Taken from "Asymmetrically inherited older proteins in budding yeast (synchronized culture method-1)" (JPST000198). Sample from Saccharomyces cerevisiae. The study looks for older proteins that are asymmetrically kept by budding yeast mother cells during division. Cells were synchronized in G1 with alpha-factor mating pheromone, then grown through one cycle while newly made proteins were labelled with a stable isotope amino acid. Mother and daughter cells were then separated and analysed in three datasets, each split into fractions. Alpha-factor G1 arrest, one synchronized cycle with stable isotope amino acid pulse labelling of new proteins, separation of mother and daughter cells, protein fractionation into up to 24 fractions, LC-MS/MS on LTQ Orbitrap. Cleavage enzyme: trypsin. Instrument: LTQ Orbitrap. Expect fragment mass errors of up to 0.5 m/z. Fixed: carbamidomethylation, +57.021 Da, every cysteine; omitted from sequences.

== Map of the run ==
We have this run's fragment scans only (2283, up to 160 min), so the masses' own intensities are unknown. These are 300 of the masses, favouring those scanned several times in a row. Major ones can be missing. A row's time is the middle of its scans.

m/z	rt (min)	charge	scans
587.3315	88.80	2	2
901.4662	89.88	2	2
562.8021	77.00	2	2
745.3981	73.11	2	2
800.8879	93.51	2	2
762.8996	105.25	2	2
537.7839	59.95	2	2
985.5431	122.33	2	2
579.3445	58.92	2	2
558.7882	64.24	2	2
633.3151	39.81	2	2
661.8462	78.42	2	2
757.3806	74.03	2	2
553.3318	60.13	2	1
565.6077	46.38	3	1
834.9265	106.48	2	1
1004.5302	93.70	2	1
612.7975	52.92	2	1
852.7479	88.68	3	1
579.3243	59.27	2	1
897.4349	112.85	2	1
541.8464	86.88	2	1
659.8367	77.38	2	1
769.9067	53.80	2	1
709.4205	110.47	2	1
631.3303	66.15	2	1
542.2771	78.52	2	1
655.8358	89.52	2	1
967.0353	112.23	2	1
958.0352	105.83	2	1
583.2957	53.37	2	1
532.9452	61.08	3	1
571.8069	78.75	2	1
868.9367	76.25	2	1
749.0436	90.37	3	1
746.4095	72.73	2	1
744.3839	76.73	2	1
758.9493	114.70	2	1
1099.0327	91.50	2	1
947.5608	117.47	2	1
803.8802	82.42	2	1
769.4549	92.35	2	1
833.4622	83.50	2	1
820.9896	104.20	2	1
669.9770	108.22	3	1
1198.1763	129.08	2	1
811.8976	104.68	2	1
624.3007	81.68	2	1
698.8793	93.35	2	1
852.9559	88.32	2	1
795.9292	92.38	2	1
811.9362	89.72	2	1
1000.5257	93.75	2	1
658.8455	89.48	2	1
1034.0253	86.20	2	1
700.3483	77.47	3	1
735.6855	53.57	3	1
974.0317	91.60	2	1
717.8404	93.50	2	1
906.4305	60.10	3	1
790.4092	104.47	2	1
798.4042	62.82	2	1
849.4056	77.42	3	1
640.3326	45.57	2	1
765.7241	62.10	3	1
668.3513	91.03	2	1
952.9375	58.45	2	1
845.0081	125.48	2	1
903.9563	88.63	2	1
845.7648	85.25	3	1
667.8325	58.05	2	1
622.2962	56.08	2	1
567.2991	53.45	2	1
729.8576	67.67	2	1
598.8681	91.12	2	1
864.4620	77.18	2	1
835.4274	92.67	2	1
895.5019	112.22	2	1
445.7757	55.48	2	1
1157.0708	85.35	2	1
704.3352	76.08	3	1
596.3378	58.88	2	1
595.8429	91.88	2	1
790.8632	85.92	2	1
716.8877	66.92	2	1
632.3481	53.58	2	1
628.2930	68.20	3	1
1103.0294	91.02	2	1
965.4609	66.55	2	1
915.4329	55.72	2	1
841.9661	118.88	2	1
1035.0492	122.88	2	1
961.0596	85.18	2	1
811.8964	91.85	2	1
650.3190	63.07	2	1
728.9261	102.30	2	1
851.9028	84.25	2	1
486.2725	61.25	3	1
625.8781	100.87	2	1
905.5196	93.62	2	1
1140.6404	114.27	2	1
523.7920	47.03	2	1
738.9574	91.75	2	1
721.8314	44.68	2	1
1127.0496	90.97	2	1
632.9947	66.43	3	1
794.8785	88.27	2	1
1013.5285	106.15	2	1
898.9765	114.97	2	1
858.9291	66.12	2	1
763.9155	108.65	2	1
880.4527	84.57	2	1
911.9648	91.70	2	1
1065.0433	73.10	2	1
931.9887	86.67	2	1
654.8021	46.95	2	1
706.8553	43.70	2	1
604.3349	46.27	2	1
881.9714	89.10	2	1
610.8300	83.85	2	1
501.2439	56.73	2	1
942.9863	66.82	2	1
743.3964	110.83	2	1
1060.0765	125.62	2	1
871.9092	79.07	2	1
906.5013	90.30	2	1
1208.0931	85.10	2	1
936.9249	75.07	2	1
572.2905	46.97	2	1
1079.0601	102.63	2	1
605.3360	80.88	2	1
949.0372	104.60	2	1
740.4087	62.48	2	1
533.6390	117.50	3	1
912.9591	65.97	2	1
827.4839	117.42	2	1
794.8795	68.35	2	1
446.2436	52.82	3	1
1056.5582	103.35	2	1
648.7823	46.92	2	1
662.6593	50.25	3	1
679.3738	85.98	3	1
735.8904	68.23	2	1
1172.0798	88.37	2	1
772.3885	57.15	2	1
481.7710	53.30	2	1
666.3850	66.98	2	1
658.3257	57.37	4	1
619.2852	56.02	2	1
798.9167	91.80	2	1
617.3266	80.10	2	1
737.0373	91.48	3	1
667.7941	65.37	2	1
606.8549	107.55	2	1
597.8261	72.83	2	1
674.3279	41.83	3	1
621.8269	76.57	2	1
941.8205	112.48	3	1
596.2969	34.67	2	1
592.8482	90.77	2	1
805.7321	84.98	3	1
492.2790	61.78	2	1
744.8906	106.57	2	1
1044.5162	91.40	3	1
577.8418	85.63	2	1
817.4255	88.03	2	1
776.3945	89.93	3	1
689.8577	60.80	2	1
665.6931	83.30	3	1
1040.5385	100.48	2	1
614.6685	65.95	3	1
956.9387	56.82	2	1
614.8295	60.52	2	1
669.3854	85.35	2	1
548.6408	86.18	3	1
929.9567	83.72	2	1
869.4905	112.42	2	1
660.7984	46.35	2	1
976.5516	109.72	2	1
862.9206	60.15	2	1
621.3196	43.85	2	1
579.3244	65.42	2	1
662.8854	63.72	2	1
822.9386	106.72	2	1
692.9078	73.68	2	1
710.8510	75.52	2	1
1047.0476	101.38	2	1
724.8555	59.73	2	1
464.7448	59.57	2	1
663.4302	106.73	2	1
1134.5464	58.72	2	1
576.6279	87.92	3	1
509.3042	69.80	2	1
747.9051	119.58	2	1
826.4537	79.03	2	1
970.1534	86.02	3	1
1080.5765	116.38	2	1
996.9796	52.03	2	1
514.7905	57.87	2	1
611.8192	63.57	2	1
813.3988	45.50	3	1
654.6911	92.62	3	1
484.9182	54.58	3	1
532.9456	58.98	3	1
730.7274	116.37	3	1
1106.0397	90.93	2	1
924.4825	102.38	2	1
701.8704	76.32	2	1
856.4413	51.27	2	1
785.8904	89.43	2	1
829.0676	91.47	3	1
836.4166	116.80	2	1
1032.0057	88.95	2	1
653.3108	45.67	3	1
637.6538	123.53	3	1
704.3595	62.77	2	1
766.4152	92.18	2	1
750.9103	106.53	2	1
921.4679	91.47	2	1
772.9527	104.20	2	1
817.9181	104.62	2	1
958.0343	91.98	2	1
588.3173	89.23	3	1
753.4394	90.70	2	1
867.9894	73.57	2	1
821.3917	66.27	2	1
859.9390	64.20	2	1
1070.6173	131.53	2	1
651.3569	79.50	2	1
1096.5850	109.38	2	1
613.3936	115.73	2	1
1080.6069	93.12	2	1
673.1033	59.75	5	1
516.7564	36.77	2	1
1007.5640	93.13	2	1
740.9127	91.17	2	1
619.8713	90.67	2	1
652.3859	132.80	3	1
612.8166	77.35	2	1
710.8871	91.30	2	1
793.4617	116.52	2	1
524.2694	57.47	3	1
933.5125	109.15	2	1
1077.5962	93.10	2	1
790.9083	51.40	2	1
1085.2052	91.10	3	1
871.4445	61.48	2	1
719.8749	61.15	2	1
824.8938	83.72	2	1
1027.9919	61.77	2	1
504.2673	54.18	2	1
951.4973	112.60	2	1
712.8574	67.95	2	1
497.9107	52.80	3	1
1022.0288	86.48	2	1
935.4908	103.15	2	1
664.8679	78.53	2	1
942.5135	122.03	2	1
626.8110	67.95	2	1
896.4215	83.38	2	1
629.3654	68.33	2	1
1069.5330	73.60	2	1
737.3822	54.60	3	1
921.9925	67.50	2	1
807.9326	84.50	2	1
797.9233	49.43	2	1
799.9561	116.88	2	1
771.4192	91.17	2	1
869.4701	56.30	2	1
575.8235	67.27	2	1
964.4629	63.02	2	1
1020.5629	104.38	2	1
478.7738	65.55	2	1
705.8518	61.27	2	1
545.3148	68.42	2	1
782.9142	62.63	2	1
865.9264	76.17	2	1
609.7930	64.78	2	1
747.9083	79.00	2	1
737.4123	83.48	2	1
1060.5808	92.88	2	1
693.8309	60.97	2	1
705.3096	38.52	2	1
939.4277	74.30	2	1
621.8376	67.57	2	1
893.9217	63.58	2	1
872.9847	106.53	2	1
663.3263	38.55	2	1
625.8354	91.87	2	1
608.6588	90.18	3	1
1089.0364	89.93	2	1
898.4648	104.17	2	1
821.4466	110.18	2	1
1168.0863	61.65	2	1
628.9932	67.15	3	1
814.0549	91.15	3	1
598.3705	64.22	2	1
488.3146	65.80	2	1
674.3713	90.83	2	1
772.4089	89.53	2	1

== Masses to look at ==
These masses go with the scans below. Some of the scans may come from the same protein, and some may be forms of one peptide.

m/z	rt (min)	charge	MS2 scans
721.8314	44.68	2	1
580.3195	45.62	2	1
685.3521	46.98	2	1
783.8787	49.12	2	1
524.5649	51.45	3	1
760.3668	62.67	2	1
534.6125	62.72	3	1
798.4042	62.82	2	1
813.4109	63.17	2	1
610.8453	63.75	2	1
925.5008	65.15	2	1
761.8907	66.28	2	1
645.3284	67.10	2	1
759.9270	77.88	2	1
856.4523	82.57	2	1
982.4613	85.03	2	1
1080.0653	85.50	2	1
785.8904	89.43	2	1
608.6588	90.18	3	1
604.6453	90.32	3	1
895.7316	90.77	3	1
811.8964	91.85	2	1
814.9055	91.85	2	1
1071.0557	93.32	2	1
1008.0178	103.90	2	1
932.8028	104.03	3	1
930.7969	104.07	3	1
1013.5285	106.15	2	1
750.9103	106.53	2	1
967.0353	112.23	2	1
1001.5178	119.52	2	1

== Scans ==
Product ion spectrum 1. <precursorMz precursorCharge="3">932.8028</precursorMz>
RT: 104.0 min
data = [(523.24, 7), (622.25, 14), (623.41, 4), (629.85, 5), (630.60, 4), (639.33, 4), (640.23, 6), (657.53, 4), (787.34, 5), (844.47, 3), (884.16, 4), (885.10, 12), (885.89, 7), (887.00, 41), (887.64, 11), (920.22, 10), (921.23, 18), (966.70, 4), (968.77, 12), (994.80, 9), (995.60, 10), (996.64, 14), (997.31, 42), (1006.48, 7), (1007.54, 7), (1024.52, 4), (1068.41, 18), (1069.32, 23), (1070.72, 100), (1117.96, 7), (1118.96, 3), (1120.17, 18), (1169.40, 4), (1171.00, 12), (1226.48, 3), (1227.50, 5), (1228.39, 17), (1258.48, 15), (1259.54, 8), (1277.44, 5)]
Potential peptides:
1. QNVDTVFGYPGGAILPVYDAIHNSDK(+6.02) (prob. 90%)
Source protein: Acetolactate synthase catalytic subunit, mitochondrial (ILV2, P07342)
Ions assigned: b6-18 639.33; b7-17 787.34; b8-17 844.47; y17^2 887.00; y18^2 968.77; y19^2 997.31; b9-18 1006.48; b9-17 1007.54; b9 1024.52; y9 1068.41; y20^2 1070.72; y21^2 1120.17; y22^2 1171.00; y23^2 1228.39

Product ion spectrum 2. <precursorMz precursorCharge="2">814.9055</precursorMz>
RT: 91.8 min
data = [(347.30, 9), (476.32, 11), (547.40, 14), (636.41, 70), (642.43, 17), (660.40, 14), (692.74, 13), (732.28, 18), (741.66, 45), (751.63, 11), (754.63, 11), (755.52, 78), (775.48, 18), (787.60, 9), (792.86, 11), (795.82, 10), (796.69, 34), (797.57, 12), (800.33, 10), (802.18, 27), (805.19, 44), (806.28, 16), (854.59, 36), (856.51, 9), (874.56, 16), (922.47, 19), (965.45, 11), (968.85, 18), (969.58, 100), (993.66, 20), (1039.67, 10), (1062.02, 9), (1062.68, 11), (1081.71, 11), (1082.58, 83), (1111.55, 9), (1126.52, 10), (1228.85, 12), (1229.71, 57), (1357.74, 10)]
Potential peptides:
1. SPSQFIDVLCETAR(+6.02) (prob. 99%)
Source protein: E3 ubiquitin-protein ligase TOM1 (TOM1, Q03280)
Ions assigned: y8-18^2 476.32; b5 547.40; y5 or b6-18 642.43; b6 660.40; y6 755.52; b7 775.48; y7 854.59; b8-18 856.51; b8 874.56; y8 969.58; y9 1082.58; y10 1229.71; y11 1357.74

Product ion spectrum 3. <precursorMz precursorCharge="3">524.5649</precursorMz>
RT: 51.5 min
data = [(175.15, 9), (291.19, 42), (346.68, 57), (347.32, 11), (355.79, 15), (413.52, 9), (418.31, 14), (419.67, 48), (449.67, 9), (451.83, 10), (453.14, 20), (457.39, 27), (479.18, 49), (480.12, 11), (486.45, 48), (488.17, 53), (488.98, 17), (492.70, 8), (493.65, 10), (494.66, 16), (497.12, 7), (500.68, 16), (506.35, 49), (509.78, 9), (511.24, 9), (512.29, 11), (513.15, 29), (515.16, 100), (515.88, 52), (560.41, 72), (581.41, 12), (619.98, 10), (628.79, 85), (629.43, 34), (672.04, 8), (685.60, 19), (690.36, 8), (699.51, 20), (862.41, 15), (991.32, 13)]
Potential peptides:
1. DSIHYMDEYKDR (prob. 99%)
Source protein: Probable tubulin--tyrosine ligase PBY1 (PBY1, P38254)
Ions assigned: y1 175.15; y4^2 291.19; y5^2 355.79; y6^2 413.52; y3 418.31; y9^3 419.67; b4 453.14; y10^3 457.39; y7^2 479.18; y11^3 486.45; y8^2 560.41; y4 581.41; y9-18^2 619.98; y9^2 628.79; y10^2 685.60; b11-18^2 690.36; b11^2 699.51; b7 862.41; b8 991.32

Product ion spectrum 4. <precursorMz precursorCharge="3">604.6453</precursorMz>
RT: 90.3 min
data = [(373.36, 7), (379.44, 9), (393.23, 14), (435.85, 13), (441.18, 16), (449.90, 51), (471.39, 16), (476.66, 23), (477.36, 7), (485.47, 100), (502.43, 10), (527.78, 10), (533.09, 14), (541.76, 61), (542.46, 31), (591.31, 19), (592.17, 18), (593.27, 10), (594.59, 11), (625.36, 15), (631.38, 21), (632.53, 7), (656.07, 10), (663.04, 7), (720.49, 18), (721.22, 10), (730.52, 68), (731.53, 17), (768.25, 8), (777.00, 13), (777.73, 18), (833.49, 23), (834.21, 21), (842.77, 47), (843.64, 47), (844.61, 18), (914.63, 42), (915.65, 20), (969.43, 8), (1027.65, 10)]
Potential peptides:
1. KEDDHCLAIVEELIK (prob. 99%)
Source protein: 4-aminobutyrate aminotransferase (UGA1, P17649)
Ions assigned: y3 373.36; b6^2 393.23; b7^2 449.90; b8^2 485.47; y4 502.43; b9^2 541.76; b10^2 591.31; y10^2 594.59; b5 625.36; y5 631.38; y5 isotope 632.53; b11^2 656.07; y11^2 663.04; y12^2 or b12^2 720.49; y6 730.52; y6 isotope 731.53; b13^2 777.00; b14^2 or y14-18^2 833.49; y14^2 842.77; y8 914.63; y8 isotope 915.65; b8 969.43; y9 1027.65

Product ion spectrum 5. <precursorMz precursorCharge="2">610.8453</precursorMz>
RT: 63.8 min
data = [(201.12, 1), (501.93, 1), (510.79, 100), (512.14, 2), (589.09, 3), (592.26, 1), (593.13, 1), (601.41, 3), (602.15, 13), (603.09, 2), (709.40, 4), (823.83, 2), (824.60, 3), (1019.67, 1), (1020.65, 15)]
Potential peptides:
1. VTPVDGLEGTVK(+6.02) (prob. 85%)
Source protein: Dihydrolipoyl dehydrogenase, mitochondrial (LPD1, P09624)
Ions assigned: b2 201.12; y10^2 510.79; prec-18^2 602.15; y7 709.40; y8 824.60; y10 1020.65

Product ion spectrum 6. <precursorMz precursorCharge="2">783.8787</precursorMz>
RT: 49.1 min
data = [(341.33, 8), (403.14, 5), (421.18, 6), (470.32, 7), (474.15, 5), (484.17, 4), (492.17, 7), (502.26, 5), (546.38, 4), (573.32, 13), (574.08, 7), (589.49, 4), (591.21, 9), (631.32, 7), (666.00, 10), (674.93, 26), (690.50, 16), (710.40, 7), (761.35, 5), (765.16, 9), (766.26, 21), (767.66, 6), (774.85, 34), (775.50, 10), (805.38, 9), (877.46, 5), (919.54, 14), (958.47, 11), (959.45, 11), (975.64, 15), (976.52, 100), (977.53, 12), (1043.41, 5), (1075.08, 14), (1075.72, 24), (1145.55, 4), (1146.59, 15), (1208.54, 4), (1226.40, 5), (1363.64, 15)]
Potential peptides:
1. FASDAVGNDTLEHGK(+6.02) (prob. 99%)
Source protein: NAD-specific glutamate dehydrogenase (GDH2, P33327)
Ions assigned: b4-18 403.14; b4 421.18; b5-18 474.15; b5 492.17; b6-18 573.32; y5 589.49; b6 591.21; y13-18^2 666.00; y13^2 674.93; y6 690.50; y14^2 710.40; prec-18^2 774.85; y7 805.38; b9 877.46; y8 919.54; y9-18 958.47; y9 976.52; y9 isotope 977.53; y10 1075.72; y11 1146.59

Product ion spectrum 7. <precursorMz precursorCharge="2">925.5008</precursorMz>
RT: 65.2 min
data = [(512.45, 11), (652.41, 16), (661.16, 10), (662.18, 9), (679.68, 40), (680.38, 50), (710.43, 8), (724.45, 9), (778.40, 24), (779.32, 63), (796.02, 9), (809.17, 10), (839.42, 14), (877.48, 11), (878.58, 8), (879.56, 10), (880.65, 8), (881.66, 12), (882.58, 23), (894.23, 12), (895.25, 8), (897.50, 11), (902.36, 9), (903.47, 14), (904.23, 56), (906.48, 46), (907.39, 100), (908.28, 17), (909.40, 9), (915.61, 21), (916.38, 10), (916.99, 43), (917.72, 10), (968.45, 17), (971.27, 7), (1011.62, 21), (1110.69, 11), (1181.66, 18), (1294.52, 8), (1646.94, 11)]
Potential peptides:
1. VVQTQIAVEGDATTNLGK(+6.02) (prob. 90%)
Source protein: Acetolactate synthase catalytic subunit, mitochondrial (ILV2, P07342)
Ions assigned: b6-17 652.41; y7 710.43; b8 839.42; y9 882.58; prec-18^2 916.99; y10 1011.62; y11 1110.69; y12 1181.66

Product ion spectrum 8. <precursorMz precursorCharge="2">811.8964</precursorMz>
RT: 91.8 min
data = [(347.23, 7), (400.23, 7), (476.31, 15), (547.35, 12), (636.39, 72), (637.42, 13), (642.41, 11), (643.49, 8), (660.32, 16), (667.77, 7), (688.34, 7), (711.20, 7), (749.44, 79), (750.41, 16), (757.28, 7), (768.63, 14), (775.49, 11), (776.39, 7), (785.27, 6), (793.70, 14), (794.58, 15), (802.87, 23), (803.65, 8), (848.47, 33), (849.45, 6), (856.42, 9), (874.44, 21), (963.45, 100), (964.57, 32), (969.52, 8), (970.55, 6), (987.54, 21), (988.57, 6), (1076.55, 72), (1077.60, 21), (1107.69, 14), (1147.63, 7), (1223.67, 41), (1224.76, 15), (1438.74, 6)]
Against scan 2, the neutral mass is about 6.02 Da lighter. The peaks in common include scan 2's b5, b6, b7 and b8. Shifted by that mass: that scan's y6 to 749.44, y7 to 848.47, y8 to 963.45, y9 to 1076.55, y10 to 1223.67.
Potential peptides:
1. SPSQFIDVLCETAR (prob. 99%)
Source protein: E3 ubiquitin-protein ligase TOM1 (TOM1, Q03280)
Ions assigned: y3 347.23; b4 400.23; y4 476.31; b5 547.35; y5 636.39; y5 isotope 637.42; b6-18 642.41; b6 660.32; y6 749.44; y6 isotope 750.41; b7-18 757.28; y13^2 768.63; b7 775.49; b7 isotope 776.39; prec-18^2 802.87; y7 848.47; y7 isotope 849.45; b8-18 856.42; b8 874.44; y8 963.45; y8 isotope 964.57; b9-18 969.52; b9 987.54; b9 isotope 988.57; y9 1076.55; y9 isotope 1077.60; b10 1147.63; y10 1223.67; y10 isotope 1224.76; y12 1438.74

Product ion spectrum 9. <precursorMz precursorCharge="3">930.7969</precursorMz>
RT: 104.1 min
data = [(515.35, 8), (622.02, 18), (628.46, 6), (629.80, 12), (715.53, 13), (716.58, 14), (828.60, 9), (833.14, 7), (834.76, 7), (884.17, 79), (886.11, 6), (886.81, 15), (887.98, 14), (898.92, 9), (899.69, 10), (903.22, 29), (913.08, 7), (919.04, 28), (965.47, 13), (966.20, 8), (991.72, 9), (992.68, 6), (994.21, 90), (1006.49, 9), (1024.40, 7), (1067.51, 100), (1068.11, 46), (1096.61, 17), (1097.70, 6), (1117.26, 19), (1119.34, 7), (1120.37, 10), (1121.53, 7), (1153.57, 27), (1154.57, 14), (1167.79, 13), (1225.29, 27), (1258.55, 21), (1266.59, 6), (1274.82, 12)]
Relative to scan 1, this peptide measures about 6.02 Da lighter. The peaks in common include that scan's b9. Shifted by that mass, divided by the ion's charge: that scan's y17^2 to 884.17, y18^2 to 965.47, y19^2 to 994.21, y20^2 to 1067.51, y21^2 to 1117.26.
Potential peptides:
1. QNVDTVFGYPGGAILPVYDAIHNSDK (prob. 90%)
Source protein: Acetolactate synthase catalytic subunit, mitochondrial (ILV2, P07342)
Ions assigned: y11^2 629.80; y17^2 884.17; y18^2 965.47; y19^2 994.21; b9-18 1006.49; b9 1024.40; y20^2 1067.51; y21^2 1117.26; y22^2 1167.79; y23^2 1225.29; y11 1258.55; y24^2 1274.82

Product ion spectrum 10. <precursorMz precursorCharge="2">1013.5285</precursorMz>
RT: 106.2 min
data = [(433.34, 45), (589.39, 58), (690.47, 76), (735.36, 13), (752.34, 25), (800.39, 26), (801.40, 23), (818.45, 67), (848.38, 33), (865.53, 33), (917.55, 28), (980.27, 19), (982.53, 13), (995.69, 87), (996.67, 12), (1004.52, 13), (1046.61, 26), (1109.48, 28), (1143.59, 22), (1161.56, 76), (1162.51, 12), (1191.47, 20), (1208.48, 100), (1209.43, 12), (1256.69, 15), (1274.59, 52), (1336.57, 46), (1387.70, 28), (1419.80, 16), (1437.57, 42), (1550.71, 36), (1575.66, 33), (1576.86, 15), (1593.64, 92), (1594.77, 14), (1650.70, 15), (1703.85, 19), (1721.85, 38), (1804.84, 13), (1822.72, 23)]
Potential peptides:
1. YNVVYIIDEVQTGVGATGK (prob. 99%)
Source protein: 4-aminobutyrate aminotransferase (UGA1, P17649)
Ions assigned: y5 433.34; y7 589.39; y8 690.47; b6-17 735.36; b6 752.34; y9-18 800.39; y9 818.45; b7-17 848.38; b7 865.53; y10 917.55; b8 980.27; prec-18^2 1004.52; y11 1046.61; b9 1109.48; y12-18 1143.59; y12 1161.56; y12 isotope 1162.51; b10-17 1191.47; b10 1208.48; b10 isotope 1209.43; y13-18 1256.69; y13 1274.59; b11 1336.57; y14 1387.70; b12-18 1419.80; b12 1437.57; y15 1550.71; b14 1593.64; b14 isotope 1594.77; b15 1650.70; b16-18 1703.85; b16 1721.85; b17-18 1804.84; b17 1822.72

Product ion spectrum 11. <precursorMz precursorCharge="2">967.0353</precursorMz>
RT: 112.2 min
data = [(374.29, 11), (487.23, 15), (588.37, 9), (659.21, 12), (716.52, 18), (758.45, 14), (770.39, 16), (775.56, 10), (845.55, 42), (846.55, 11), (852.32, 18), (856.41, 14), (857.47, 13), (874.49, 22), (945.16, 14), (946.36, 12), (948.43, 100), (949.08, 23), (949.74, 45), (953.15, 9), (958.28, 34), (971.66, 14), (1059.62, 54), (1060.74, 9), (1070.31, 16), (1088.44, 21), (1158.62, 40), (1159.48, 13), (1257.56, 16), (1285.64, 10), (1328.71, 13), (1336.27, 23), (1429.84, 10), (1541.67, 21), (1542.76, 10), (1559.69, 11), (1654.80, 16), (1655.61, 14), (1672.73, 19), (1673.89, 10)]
Potential peptides:
1. QISEFAVVTLEQTLINK (prob. 99%)
Source protein: ARF guanine-nucleotide exchange factor 2 (GEA2, P39993)
Ions assigned: y3 374.29; y4 487.23; y5 588.37; b6-17 659.21; y6 716.52; b7-17 758.45; b7 775.56; y7 845.55; y7 isotope 846.55; b8-18 856.41; b8 874.49; y9 1059.62; y9 isotope 1060.74; b10 1088.44; y10 1158.62; y10 isotope 1159.48; y11 1257.56; y12 1328.71; b14-18 1541.67; b14 1559.69; b15-18 1654.80; b15-18 isotope 1655.61; b15 1672.73; b15 isotope 1673.89

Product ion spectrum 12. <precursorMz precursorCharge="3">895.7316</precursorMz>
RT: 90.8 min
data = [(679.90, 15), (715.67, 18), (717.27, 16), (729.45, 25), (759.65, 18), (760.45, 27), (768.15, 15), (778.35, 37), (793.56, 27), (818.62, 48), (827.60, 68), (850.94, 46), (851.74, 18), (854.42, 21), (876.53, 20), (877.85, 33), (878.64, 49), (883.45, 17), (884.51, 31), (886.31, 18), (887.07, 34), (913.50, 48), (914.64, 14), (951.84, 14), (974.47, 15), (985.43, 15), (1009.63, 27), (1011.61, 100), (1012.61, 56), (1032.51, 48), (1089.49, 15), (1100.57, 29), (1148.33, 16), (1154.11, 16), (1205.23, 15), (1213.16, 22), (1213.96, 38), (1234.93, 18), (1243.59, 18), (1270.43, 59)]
Potential peptides:
1. LFEFMHETHEGVQDMACDTFIK (prob. 99%)
Source protein: Exportin-1 (CRM1, P30822)
Ions assigned: b11^2 679.90; y18^3 717.27; b12^2 729.45; b13^2 793.56; b14^2 850.94; y7 854.42; y15^2 876.53; b16^2 951.84; y8 985.43; y17^2 1009.63; b18^2 1089.49; y9 1100.57; y20^2 1213.16; b20^2 1213.96; b21^2 1270.43

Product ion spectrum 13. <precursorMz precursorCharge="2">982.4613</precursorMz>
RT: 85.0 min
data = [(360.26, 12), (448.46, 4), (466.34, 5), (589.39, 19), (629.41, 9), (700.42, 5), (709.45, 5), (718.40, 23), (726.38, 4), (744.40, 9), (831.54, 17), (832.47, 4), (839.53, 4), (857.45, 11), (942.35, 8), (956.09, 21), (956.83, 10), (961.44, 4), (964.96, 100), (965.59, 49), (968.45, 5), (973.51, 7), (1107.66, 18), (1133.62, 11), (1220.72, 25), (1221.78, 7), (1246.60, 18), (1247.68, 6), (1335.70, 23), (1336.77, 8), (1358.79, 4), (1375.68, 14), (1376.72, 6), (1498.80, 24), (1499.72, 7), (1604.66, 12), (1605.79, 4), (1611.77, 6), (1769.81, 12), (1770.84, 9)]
Potential peptides:
1. GHGTLYDLEFLENDQGR (prob. 99%)
Source protein: Saccharopine dehydrogenase [NAD(+), L-lysine-forming] (LYS1, P38998)
Ions assigned: y3 360.26; b5-18 448.46; b5 466.34; y5 589.39; b6 629.41; y6-18 700.42; y6 718.40; b7-18 726.38; b7 744.40; y7 831.54; y7 isotope 832.47; b8-18 839.53; b8 857.45; y8-17 961.44; b9-18 968.45; prec-18^2 973.51; y9 1107.66; b10 1133.62; y10 1220.72; y10 isotope 1221.78; b11 1246.60; b11 isotope 1247.68; y11 1335.70; y11 isotope 1336.77; b12-17 1358.79; b12 1375.68; b12 isotope 1376.72; y12 1498.80; y12 isotope 1499.72; b14 1604.66; b14 isotope 1605.79; y13 1611.77; y15 1769.81; y15 isotope 1770.84

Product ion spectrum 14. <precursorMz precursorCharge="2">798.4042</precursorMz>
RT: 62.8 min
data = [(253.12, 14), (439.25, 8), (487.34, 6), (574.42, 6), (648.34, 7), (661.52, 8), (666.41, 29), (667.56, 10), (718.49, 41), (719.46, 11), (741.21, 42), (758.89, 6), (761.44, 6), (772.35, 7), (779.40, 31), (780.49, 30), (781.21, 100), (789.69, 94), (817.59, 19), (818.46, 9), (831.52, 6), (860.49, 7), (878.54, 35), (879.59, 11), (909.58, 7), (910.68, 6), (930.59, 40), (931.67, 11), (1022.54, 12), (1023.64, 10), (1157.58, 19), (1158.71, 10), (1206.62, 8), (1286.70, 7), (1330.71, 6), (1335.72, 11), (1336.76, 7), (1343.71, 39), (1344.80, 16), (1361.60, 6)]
Potential peptides:
1. DHGEGGIIVGSALENK (prob. 99%)
Source protein: Orotate phosphoribosyltransferase 1 (URA5, P13298)
Ions assigned: b2 253.12; b4 439.25; y5 574.42; b7-18 648.34; y6 661.52; b7 666.41; b7 isotope 667.56; y7 718.49; y7 isotope 719.46; y15^2 741.21; b8-18 761.44; b8 779.40; prec-18^2 789.69; y8 817.59; y8 isotope 818.46; b9-18 860.49; b9 878.54; b9 isotope 879.59; y9 930.59; y9 isotope 931.67; b11 1022.54; b11 isotope 1023.64; y12 1157.58; y12 isotope 1158.71; b13 1206.62; y13 1286.70; b14 1335.72; b14 isotope 1336.76; y14 1343.71; y14 isotope 1344.80

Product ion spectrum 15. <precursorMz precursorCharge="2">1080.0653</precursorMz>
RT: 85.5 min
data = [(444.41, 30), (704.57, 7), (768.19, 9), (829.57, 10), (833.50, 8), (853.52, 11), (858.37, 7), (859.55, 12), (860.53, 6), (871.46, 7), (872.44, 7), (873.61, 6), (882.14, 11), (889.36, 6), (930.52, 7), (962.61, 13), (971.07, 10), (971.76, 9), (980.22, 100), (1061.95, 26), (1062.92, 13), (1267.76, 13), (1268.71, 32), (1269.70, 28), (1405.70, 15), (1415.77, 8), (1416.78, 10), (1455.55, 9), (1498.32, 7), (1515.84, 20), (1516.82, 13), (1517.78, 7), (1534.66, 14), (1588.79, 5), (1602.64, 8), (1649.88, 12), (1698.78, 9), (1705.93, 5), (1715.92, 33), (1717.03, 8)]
Potential peptides:
1. SLPVIDESNNKEEFLPSLK (prob. 99%)
Source protein: Pre-rRNA-processing protein RIX1 (RIX1, P38883)
Ions assigned: y4 444.41; y6 704.57; y13^2 768.19; y7 833.50; b15^2 858.37; y15^2 882.14; y8 962.61; y17-18^2 971.07; y17^2 980.22; y12 1405.70; b13 1455.55; y13 1534.66; b14 1602.64; y14 1649.88; b15-17 1698.78; b15 1715.92; b15 isotope 1717.03

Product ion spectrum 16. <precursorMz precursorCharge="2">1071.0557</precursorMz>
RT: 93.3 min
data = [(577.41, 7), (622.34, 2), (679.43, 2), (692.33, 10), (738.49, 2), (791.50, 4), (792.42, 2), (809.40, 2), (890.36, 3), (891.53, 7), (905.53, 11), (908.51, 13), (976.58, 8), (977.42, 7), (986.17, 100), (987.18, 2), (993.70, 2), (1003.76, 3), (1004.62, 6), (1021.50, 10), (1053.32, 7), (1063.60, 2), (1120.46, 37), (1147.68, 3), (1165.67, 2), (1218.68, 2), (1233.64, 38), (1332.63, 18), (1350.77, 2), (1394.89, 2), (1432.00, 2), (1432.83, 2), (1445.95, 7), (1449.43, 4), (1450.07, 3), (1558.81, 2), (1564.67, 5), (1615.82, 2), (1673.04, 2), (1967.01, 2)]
Potential peptides:
1. GIPNSGGLLVLGSANVDECLR (prob. 99%)
Source protein: Glutamine-dependent NAD(+) synthetase (QNS1, P38795)
Ions assigned: y4 577.41; b8-17 679.43; y5 692.33; b9 809.40; b10-17 891.53; y7 905.53; b10 908.51; y8 976.58; y19^2 986.17; a11 993.70; b11-18 1003.76; b11-17 1004.62; b11 1021.50; y9 1063.60; y10 1120.46; b13-18 1147.68; b13 1165.67; b14-18 1218.68; y11 1233.64; y12 1332.63; b15 1350.77; b16-17 1432.83; y13 1445.95; b16 1450.07; b17 1564.67; y15 1615.82; y16 1673.04; b20 1967.01

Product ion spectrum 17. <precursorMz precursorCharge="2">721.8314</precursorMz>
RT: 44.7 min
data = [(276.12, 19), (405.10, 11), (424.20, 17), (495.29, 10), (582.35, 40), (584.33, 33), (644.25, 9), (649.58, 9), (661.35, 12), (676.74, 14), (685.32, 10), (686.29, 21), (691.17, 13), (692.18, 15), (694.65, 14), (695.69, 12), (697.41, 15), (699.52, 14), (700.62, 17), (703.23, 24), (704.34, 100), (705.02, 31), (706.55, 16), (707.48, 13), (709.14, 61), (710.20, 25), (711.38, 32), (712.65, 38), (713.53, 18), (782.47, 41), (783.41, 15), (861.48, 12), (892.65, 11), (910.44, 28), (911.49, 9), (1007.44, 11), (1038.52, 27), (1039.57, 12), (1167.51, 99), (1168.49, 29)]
Potential peptides:
1. FQEQQAESAGGYK (prob. 99%)
Source protein: Pre-mRNA-splicing factor ISY1 (ISY1, P21374)
Ions assigned: b2 276.12; b3 405.10; y4 424.20; y5 495.29; y6 582.35; y11^2 584.33; b5-17 644.25; b5 661.35; y7 711.38; prec-18^2 712.65; y8 782.47; y8 isotope 783.41; b7 861.48; y9 910.44; y9 isotope 911.49; y10 1038.52; y10 isotope 1039.57; y11 1167.51; y11 isotope 1168.49

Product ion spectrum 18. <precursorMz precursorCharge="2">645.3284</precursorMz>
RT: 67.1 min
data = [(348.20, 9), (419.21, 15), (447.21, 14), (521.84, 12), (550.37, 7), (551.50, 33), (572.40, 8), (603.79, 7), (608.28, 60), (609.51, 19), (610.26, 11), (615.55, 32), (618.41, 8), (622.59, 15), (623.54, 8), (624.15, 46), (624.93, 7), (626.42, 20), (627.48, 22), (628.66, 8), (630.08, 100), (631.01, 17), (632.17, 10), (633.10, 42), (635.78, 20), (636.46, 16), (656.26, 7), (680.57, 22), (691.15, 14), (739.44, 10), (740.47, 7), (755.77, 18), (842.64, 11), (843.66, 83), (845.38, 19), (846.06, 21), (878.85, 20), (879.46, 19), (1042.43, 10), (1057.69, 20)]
Potential peptides:
1. MTDVYEGSLIR(+6.02) (prob. 99%)
Source protein: ATP-dependent RNA helicase DOB1 (MTR4, P47047)
Ions assigned: b3 348.20; b4 447.21; y5 551.50; prec-18^2 636.46; y6 680.57; b6 739.44; y7 843.66; y9 1057.69

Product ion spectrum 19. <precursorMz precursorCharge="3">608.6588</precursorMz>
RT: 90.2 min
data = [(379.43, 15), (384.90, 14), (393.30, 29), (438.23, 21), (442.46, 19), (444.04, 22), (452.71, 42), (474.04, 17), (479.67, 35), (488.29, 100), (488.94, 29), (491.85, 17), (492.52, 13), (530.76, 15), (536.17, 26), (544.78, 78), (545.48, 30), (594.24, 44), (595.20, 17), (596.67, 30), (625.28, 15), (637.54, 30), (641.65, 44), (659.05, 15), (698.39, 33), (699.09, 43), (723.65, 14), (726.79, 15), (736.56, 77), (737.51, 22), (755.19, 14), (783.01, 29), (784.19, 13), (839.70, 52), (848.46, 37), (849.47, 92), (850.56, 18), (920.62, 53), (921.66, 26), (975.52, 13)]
Potential peptides:
1. K(+6.02)EDDHCLAIVEELIK(+6.02) (prob. 99%)
Source protein: 4-aminobutyrate aminotransferase (UGA1, P17649)
Ions assigned: y3 379.43; b7^2 452.71; b8^2 488.29; b9^2 544.78; b10^2 594.24; y5 637.54; b11^2 659.05; y12^2 or b12^2 723.65; y6 736.56; y6 isotope 737.51; y7 849.47; y7 isotope 850.56; y8 920.62; y8 isotope 921.66; b8 975.52

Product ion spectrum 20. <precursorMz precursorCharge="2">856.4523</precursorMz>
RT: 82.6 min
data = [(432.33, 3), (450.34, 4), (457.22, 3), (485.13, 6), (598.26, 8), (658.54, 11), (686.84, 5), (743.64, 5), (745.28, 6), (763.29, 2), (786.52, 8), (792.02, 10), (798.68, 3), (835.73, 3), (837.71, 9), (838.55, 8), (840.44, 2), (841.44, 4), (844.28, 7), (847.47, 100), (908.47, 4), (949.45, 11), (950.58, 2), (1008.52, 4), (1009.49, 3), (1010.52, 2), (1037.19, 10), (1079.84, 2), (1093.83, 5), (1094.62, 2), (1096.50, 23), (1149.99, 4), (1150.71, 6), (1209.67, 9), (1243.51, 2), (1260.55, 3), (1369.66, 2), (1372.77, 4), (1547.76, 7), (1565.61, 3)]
Potential peptides:
1. EPLYIFYKPEGLDK (prob. 99%)
Source protein: Twinfilin-1 (TWF1, P53250)
Ions assigned: y4 432.33; b4-18 485.13; b5-18 598.26; y6 658.54; y11^2 686.84; y12^2 743.64; b6-18 745.28; b6 763.29; y7 786.52; y13^2 792.02; prec-18^2 847.47; b7-18 908.47; y8 949.45; y8 isotope 950.58; y9 1096.50; y10 1209.67; y11 1372.77; b13-18 1547.76

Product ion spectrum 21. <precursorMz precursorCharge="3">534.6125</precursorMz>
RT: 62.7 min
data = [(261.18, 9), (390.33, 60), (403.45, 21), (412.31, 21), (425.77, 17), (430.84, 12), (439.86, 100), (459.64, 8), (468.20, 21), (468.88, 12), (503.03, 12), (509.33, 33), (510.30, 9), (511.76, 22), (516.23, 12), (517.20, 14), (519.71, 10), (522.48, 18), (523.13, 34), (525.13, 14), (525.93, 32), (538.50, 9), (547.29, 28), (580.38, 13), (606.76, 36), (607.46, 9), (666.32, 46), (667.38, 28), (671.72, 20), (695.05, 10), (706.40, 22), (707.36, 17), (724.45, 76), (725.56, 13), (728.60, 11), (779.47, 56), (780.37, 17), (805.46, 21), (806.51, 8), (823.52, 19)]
Against scan 14, the neutral mass is about 6.02 Da heavier. The peaks in common include that scan's b7 and b8. Shifted by that mass: scan 14's y5 to 580.38, y6 to 667.38, y7 to 724.45, y8 to 823.52.
Potential peptides:
1. DHGEGGIIVGSALENK(+6.02) (prob. 99%)
Source protein: Orotate phosphoribosyltransferase 1 (URA5, P13298)
Ions assigned: b8^2 390.33; y8^2 412.31; b9-18^2 430.84; b9^2 439.86; b10^2 or a5 468.20; b11-18^2 503.03; y4 509.33; y4 isotope 510.30; b11^2 511.76; b12-18^2 538.50; b12^2 547.29; y5 580.38; b7 666.32; y6 667.38; y7-18 706.40; y7 724.45; b8 779.47; b8 isotope 780.37; y8 823.52

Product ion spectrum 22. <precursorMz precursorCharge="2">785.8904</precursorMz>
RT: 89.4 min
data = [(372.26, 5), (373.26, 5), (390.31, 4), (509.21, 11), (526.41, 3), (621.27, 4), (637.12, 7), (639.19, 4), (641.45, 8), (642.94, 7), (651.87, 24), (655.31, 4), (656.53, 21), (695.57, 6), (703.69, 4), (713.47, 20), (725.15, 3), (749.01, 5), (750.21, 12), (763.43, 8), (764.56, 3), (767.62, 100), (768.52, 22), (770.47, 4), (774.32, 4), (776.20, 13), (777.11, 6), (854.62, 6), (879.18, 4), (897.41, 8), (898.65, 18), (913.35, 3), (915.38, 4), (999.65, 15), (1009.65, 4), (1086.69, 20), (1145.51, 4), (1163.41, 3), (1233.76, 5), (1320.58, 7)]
Potential peptides:
1. YSSFSTIEFLQDK(+6.02) (prob. 99%)
Source protein: Increased sodium tolerance protein 2 (IST2, P38250)
Ions assigned: y4 509.21; y11-18^2 651.87; b6-18 655.31; y5 656.53; y6-18 767.62; y6-18 isotope 768.52; b8-18 897.41; y7 898.65; b8 915.38; y8 999.65; y9 1086.69; y10 1233.76; y11 1320.58

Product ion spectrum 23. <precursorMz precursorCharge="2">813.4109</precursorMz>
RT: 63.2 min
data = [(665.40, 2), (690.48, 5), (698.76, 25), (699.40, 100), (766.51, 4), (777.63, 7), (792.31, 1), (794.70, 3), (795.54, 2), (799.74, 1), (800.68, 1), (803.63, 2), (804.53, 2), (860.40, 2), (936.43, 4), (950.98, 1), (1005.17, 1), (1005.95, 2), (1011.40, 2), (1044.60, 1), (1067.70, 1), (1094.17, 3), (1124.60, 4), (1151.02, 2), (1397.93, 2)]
Potential peptides: no confident match

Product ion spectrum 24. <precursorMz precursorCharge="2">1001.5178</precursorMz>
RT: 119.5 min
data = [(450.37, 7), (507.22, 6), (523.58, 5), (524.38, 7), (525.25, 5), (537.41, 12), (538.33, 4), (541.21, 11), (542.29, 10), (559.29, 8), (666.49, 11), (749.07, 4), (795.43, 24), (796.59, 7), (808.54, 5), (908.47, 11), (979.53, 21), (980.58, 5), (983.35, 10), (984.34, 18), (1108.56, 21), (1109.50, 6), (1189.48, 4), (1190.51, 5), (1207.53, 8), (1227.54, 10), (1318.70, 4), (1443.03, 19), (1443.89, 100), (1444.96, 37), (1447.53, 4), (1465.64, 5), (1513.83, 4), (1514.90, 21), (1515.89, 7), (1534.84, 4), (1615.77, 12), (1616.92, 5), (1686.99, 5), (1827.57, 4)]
Potential peptides: unassigned

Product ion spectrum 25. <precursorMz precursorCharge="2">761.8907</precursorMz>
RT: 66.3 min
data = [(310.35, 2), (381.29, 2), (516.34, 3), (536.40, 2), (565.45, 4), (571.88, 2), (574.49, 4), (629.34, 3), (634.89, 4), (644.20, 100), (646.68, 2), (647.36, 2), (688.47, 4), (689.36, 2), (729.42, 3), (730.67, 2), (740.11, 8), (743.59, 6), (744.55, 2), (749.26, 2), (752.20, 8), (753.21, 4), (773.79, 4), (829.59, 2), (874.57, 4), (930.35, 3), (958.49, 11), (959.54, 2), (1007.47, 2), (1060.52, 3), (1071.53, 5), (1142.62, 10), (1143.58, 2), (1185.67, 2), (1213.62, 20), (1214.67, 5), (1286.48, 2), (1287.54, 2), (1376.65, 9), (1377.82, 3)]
Potential peptides:
1. TREELEAELAAYK (prob. 99%)
Source protein: Intracellular protein transport protein USO1 (USO1, P25386)
Ions assigned: y2 310.35; y3 381.29; b4 516.34; y5 565.45; b5 629.34; b8 958.49; b8 isotope 959.54; y9 1007.47; b9 1071.53; b10 1142.62; b10 isotope 1143.58; a11 1185.67; b11 1213.62; b11 isotope 1214.67; b12 1376.65; b12 isotope 1377.82

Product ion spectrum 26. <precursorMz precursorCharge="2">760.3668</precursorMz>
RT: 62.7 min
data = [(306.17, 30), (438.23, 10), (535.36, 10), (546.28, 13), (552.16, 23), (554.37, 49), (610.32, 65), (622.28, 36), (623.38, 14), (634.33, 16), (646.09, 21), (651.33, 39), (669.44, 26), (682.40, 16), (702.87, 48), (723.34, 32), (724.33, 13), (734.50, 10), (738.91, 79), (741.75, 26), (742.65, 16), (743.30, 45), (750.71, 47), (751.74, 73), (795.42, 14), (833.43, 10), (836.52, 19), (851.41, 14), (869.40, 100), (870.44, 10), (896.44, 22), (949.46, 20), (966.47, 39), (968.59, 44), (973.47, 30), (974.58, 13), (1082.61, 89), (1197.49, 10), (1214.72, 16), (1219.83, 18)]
Potential peptides:
1. DNAHNVTVDLEMR(+6.02) (prob. 99%)
Source protein: Nucleosome assembly protein (NAP1, P25293)
Ions assigned: b4 438.23; b5-17 535.36; b5 552.16; y4 554.37; y10^2 610.32; b6-17 634.33; y11^2 646.09; b6 651.33; y5 669.44; y12^2 702.87; prec-18^2 751.74; b8-18 833.43; b8 851.41; y7 869.40; y7 isotope 870.44; b9-17 949.46; b9 966.47; y8 968.59; y9 1082.61; y10 1219.83

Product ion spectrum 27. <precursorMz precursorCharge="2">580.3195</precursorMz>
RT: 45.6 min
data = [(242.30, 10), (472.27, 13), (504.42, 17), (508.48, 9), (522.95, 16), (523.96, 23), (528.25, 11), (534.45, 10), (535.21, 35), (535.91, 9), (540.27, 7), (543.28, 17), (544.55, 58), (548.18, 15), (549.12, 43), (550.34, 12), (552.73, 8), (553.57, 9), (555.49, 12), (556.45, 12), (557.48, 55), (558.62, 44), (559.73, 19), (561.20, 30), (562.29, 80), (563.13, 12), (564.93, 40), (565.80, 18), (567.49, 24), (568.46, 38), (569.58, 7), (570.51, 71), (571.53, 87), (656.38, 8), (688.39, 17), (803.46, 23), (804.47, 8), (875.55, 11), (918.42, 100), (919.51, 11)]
Potential peptides:
1. LKDDIATVER (prob. 99%)
Source protein: Protein CMS1 (CMS1, Q07897)
Ions assigned: b2 242.30; b4 472.27; y4 504.42; y9^2 523.96; prec-18^2 571.53; b6 656.38; y6 688.39; y7 803.46; y7 isotope 804.47; y8 918.42; y8 isotope 919.51

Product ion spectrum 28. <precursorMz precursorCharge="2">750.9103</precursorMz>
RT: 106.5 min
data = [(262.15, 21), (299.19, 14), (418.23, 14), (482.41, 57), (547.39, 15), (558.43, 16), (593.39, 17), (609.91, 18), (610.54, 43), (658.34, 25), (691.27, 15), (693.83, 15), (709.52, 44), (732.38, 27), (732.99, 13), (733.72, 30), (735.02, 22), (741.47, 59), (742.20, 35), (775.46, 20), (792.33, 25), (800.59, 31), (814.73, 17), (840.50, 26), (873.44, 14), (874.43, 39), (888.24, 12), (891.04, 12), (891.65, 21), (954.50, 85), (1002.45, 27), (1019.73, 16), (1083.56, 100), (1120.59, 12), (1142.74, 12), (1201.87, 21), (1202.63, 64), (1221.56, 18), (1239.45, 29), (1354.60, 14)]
Potential peptides: no reliable match

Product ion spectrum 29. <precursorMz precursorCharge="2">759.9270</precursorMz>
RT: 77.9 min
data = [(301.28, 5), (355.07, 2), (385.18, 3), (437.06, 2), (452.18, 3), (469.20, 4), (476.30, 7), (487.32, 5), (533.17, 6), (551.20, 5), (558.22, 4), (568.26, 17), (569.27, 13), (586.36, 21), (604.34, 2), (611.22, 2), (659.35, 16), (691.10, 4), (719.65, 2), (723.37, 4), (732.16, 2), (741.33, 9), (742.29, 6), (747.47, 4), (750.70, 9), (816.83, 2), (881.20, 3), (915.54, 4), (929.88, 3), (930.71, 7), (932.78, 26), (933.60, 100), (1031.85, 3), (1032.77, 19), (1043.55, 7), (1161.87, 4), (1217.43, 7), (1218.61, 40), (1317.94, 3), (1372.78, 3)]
Potential peptides:
1. NSVGEVPILQSEIK(+6.02) (prob. 90%)
Source protein: Coatomer subunit beta (SEC26, P41810)
Ions assigned: b3 301.28; b5-18 469.20; b5 487.32; a6 558.22; b6-18 568.26; b6 586.36; y12^2 659.35; y6 723.37; prec-18^2 750.70; y8-18 915.54; y8 933.60; y9 1032.77; y10 1161.87; y11 1218.61; y12 1317.94

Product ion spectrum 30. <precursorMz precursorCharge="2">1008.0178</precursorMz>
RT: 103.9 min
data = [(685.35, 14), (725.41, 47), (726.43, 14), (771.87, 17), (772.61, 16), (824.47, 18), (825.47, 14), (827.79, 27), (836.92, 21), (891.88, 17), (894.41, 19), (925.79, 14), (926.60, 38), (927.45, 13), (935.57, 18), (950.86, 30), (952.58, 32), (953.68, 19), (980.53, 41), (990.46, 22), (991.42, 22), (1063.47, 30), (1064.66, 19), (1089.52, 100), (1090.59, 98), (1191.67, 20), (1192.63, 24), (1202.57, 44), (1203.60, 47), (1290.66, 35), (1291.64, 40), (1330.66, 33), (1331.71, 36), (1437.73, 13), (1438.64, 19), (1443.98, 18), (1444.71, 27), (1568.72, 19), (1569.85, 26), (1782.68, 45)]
Potential peptides:
1. DLDEVLQIHQVFMNVSK (prob. 99%)
Source protein: Ribosome maturation protein SDO1 (SDO1, Q07953)
Ions assigned: b6 685.35; y6 725.41; y6 isotope 726.43; y13^2 771.87; y7 824.47; y14^2 836.92; y15^2 894.41; b8 926.60; b8 isotope 927.45; y16^2 950.86; y8 952.58; y8 isotope 953.68; b9 1063.47; b9 isotope 1064.66; y9 1089.52; b10 1191.67; y10 1202.57; b11 1290.66; y11 1330.66; b12 1437.73; y12 1443.98; b13 1568.72

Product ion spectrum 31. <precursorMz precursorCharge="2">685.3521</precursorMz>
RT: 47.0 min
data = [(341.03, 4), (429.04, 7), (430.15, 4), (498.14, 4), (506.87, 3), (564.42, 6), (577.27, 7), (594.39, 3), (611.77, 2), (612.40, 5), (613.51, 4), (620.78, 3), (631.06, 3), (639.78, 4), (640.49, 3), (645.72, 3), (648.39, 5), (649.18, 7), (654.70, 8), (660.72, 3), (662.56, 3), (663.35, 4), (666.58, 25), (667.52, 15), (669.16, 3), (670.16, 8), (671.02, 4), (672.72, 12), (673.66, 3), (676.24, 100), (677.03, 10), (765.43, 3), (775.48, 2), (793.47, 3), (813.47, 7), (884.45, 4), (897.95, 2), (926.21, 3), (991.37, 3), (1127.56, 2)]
Potential peptides:
1. EIDQAHVSEITK (prob. 99%)
Source protein: 26S proteasome regulatory subunit RPN14 (RPN14, P53196)
Ions assigned: y9^2 506.87; y10^2 564.42; y5 577.27; y11^2 620.78; b7-18 775.48; b7 793.47; y7 813.47; y8 884.45; b9-18 991.37; y10 1127.56

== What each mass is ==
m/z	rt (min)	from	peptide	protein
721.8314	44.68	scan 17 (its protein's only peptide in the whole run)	FQEQQAESAGGYK	ISY1 (rests on one peptide)
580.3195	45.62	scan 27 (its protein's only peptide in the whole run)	LKDDIATVER	CMS1 (rests on one peptide)
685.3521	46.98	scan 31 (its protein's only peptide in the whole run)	EIDQAHVSEITK	RPN14 (rests on one peptide)
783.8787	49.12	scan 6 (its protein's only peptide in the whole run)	FASDAVGNDTLEHGK(+6.02)	GDH2 (rests on one peptide)
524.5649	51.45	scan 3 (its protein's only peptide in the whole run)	DSIHYMDEYKDR	PBY1 (rests on one peptide)
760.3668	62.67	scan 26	DNAHNVTVDLEMR(+6.02)	NAP1
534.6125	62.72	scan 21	DHGEGGIIVGSALENK(+6.02)	URA5
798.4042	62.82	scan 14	DHGEGGIIVGSALENK	URA5
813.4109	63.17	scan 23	unassigned	-
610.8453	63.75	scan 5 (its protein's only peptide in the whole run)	VTPVDGLEGTVK(+6.02)	LPD1 (rests on one peptide)
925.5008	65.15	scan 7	VVQTQIAVEGDATTNLGK(+6.02)	ILV2
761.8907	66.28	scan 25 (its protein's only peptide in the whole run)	TREELEAELAAYK	USO1 (rests on one peptide)
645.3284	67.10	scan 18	MTDVYEGSLIR(+6.02)	MTR4
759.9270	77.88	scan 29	NSVGEVPILQSEIK(+6.02)	SEC26
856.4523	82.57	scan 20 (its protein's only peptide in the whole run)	EPLYIFYKPEGLDK	TWF1 (rests on one peptide)
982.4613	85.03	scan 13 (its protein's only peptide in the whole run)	GHGTLYDLEFLENDQGR	LYS1 (rests on one peptide)
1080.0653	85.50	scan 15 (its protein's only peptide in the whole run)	SLPVIDESNNKEEFLPSLK	RIX1 (rests on one peptide)
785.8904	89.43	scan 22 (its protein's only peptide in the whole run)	YSSFSTIEFLQDK(+6.02)	IST2 (rests on one peptide)
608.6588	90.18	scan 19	K(+6.02)EDDHCLAIVEELIK(+6.02)	UGA1
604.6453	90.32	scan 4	KEDDHCLAIVEELIK	UGA1
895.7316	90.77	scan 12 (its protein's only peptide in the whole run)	LFEFMHETHEGVQDMACDTFIK	CRM1 (rests on one peptide)
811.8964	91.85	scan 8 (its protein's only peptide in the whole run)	SPSQFIDVLCETAR	TOM1 (rests on one peptide)
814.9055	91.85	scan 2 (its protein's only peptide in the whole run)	SPSQFIDVLCETAR(+6.02)	TOM1 (rests on one peptide)
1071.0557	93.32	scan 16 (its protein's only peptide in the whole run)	GIPNSGGLLVLGSANVDECLR	QNS1 (rests on one peptide)
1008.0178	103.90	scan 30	DLDEVLQIHQVFMNVSK	SDO1
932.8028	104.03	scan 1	QNVDTVFGYPGGAILPVYDAIHNSDK(+6.02)	ILV2
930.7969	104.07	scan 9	QNVDTVFGYPGGAILPVYDAIHNSDK	ILV2
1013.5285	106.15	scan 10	YNVVYIIDEVQTGVGATGK	UGA1
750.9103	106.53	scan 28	unassigned	-
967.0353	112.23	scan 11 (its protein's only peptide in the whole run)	QISEFAVVTLEQTLINK	GEA2 (rests on one peptide)
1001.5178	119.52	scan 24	unassigned	-

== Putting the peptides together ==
- Scans 1, 7 and 9: 2 peptides of Acetolactate synthase catalytic subunit, mitochondrial (ILV2, P07342). These scans cover residues 105-130 and 416-433 of its 687 residues.
- Scans 4, 10 and 19: 2 peptides of 4-aminobutyrate aminotransferase (UGA1, P17649). These scans cover residues 236-250 and 288-306 of its 471 residues.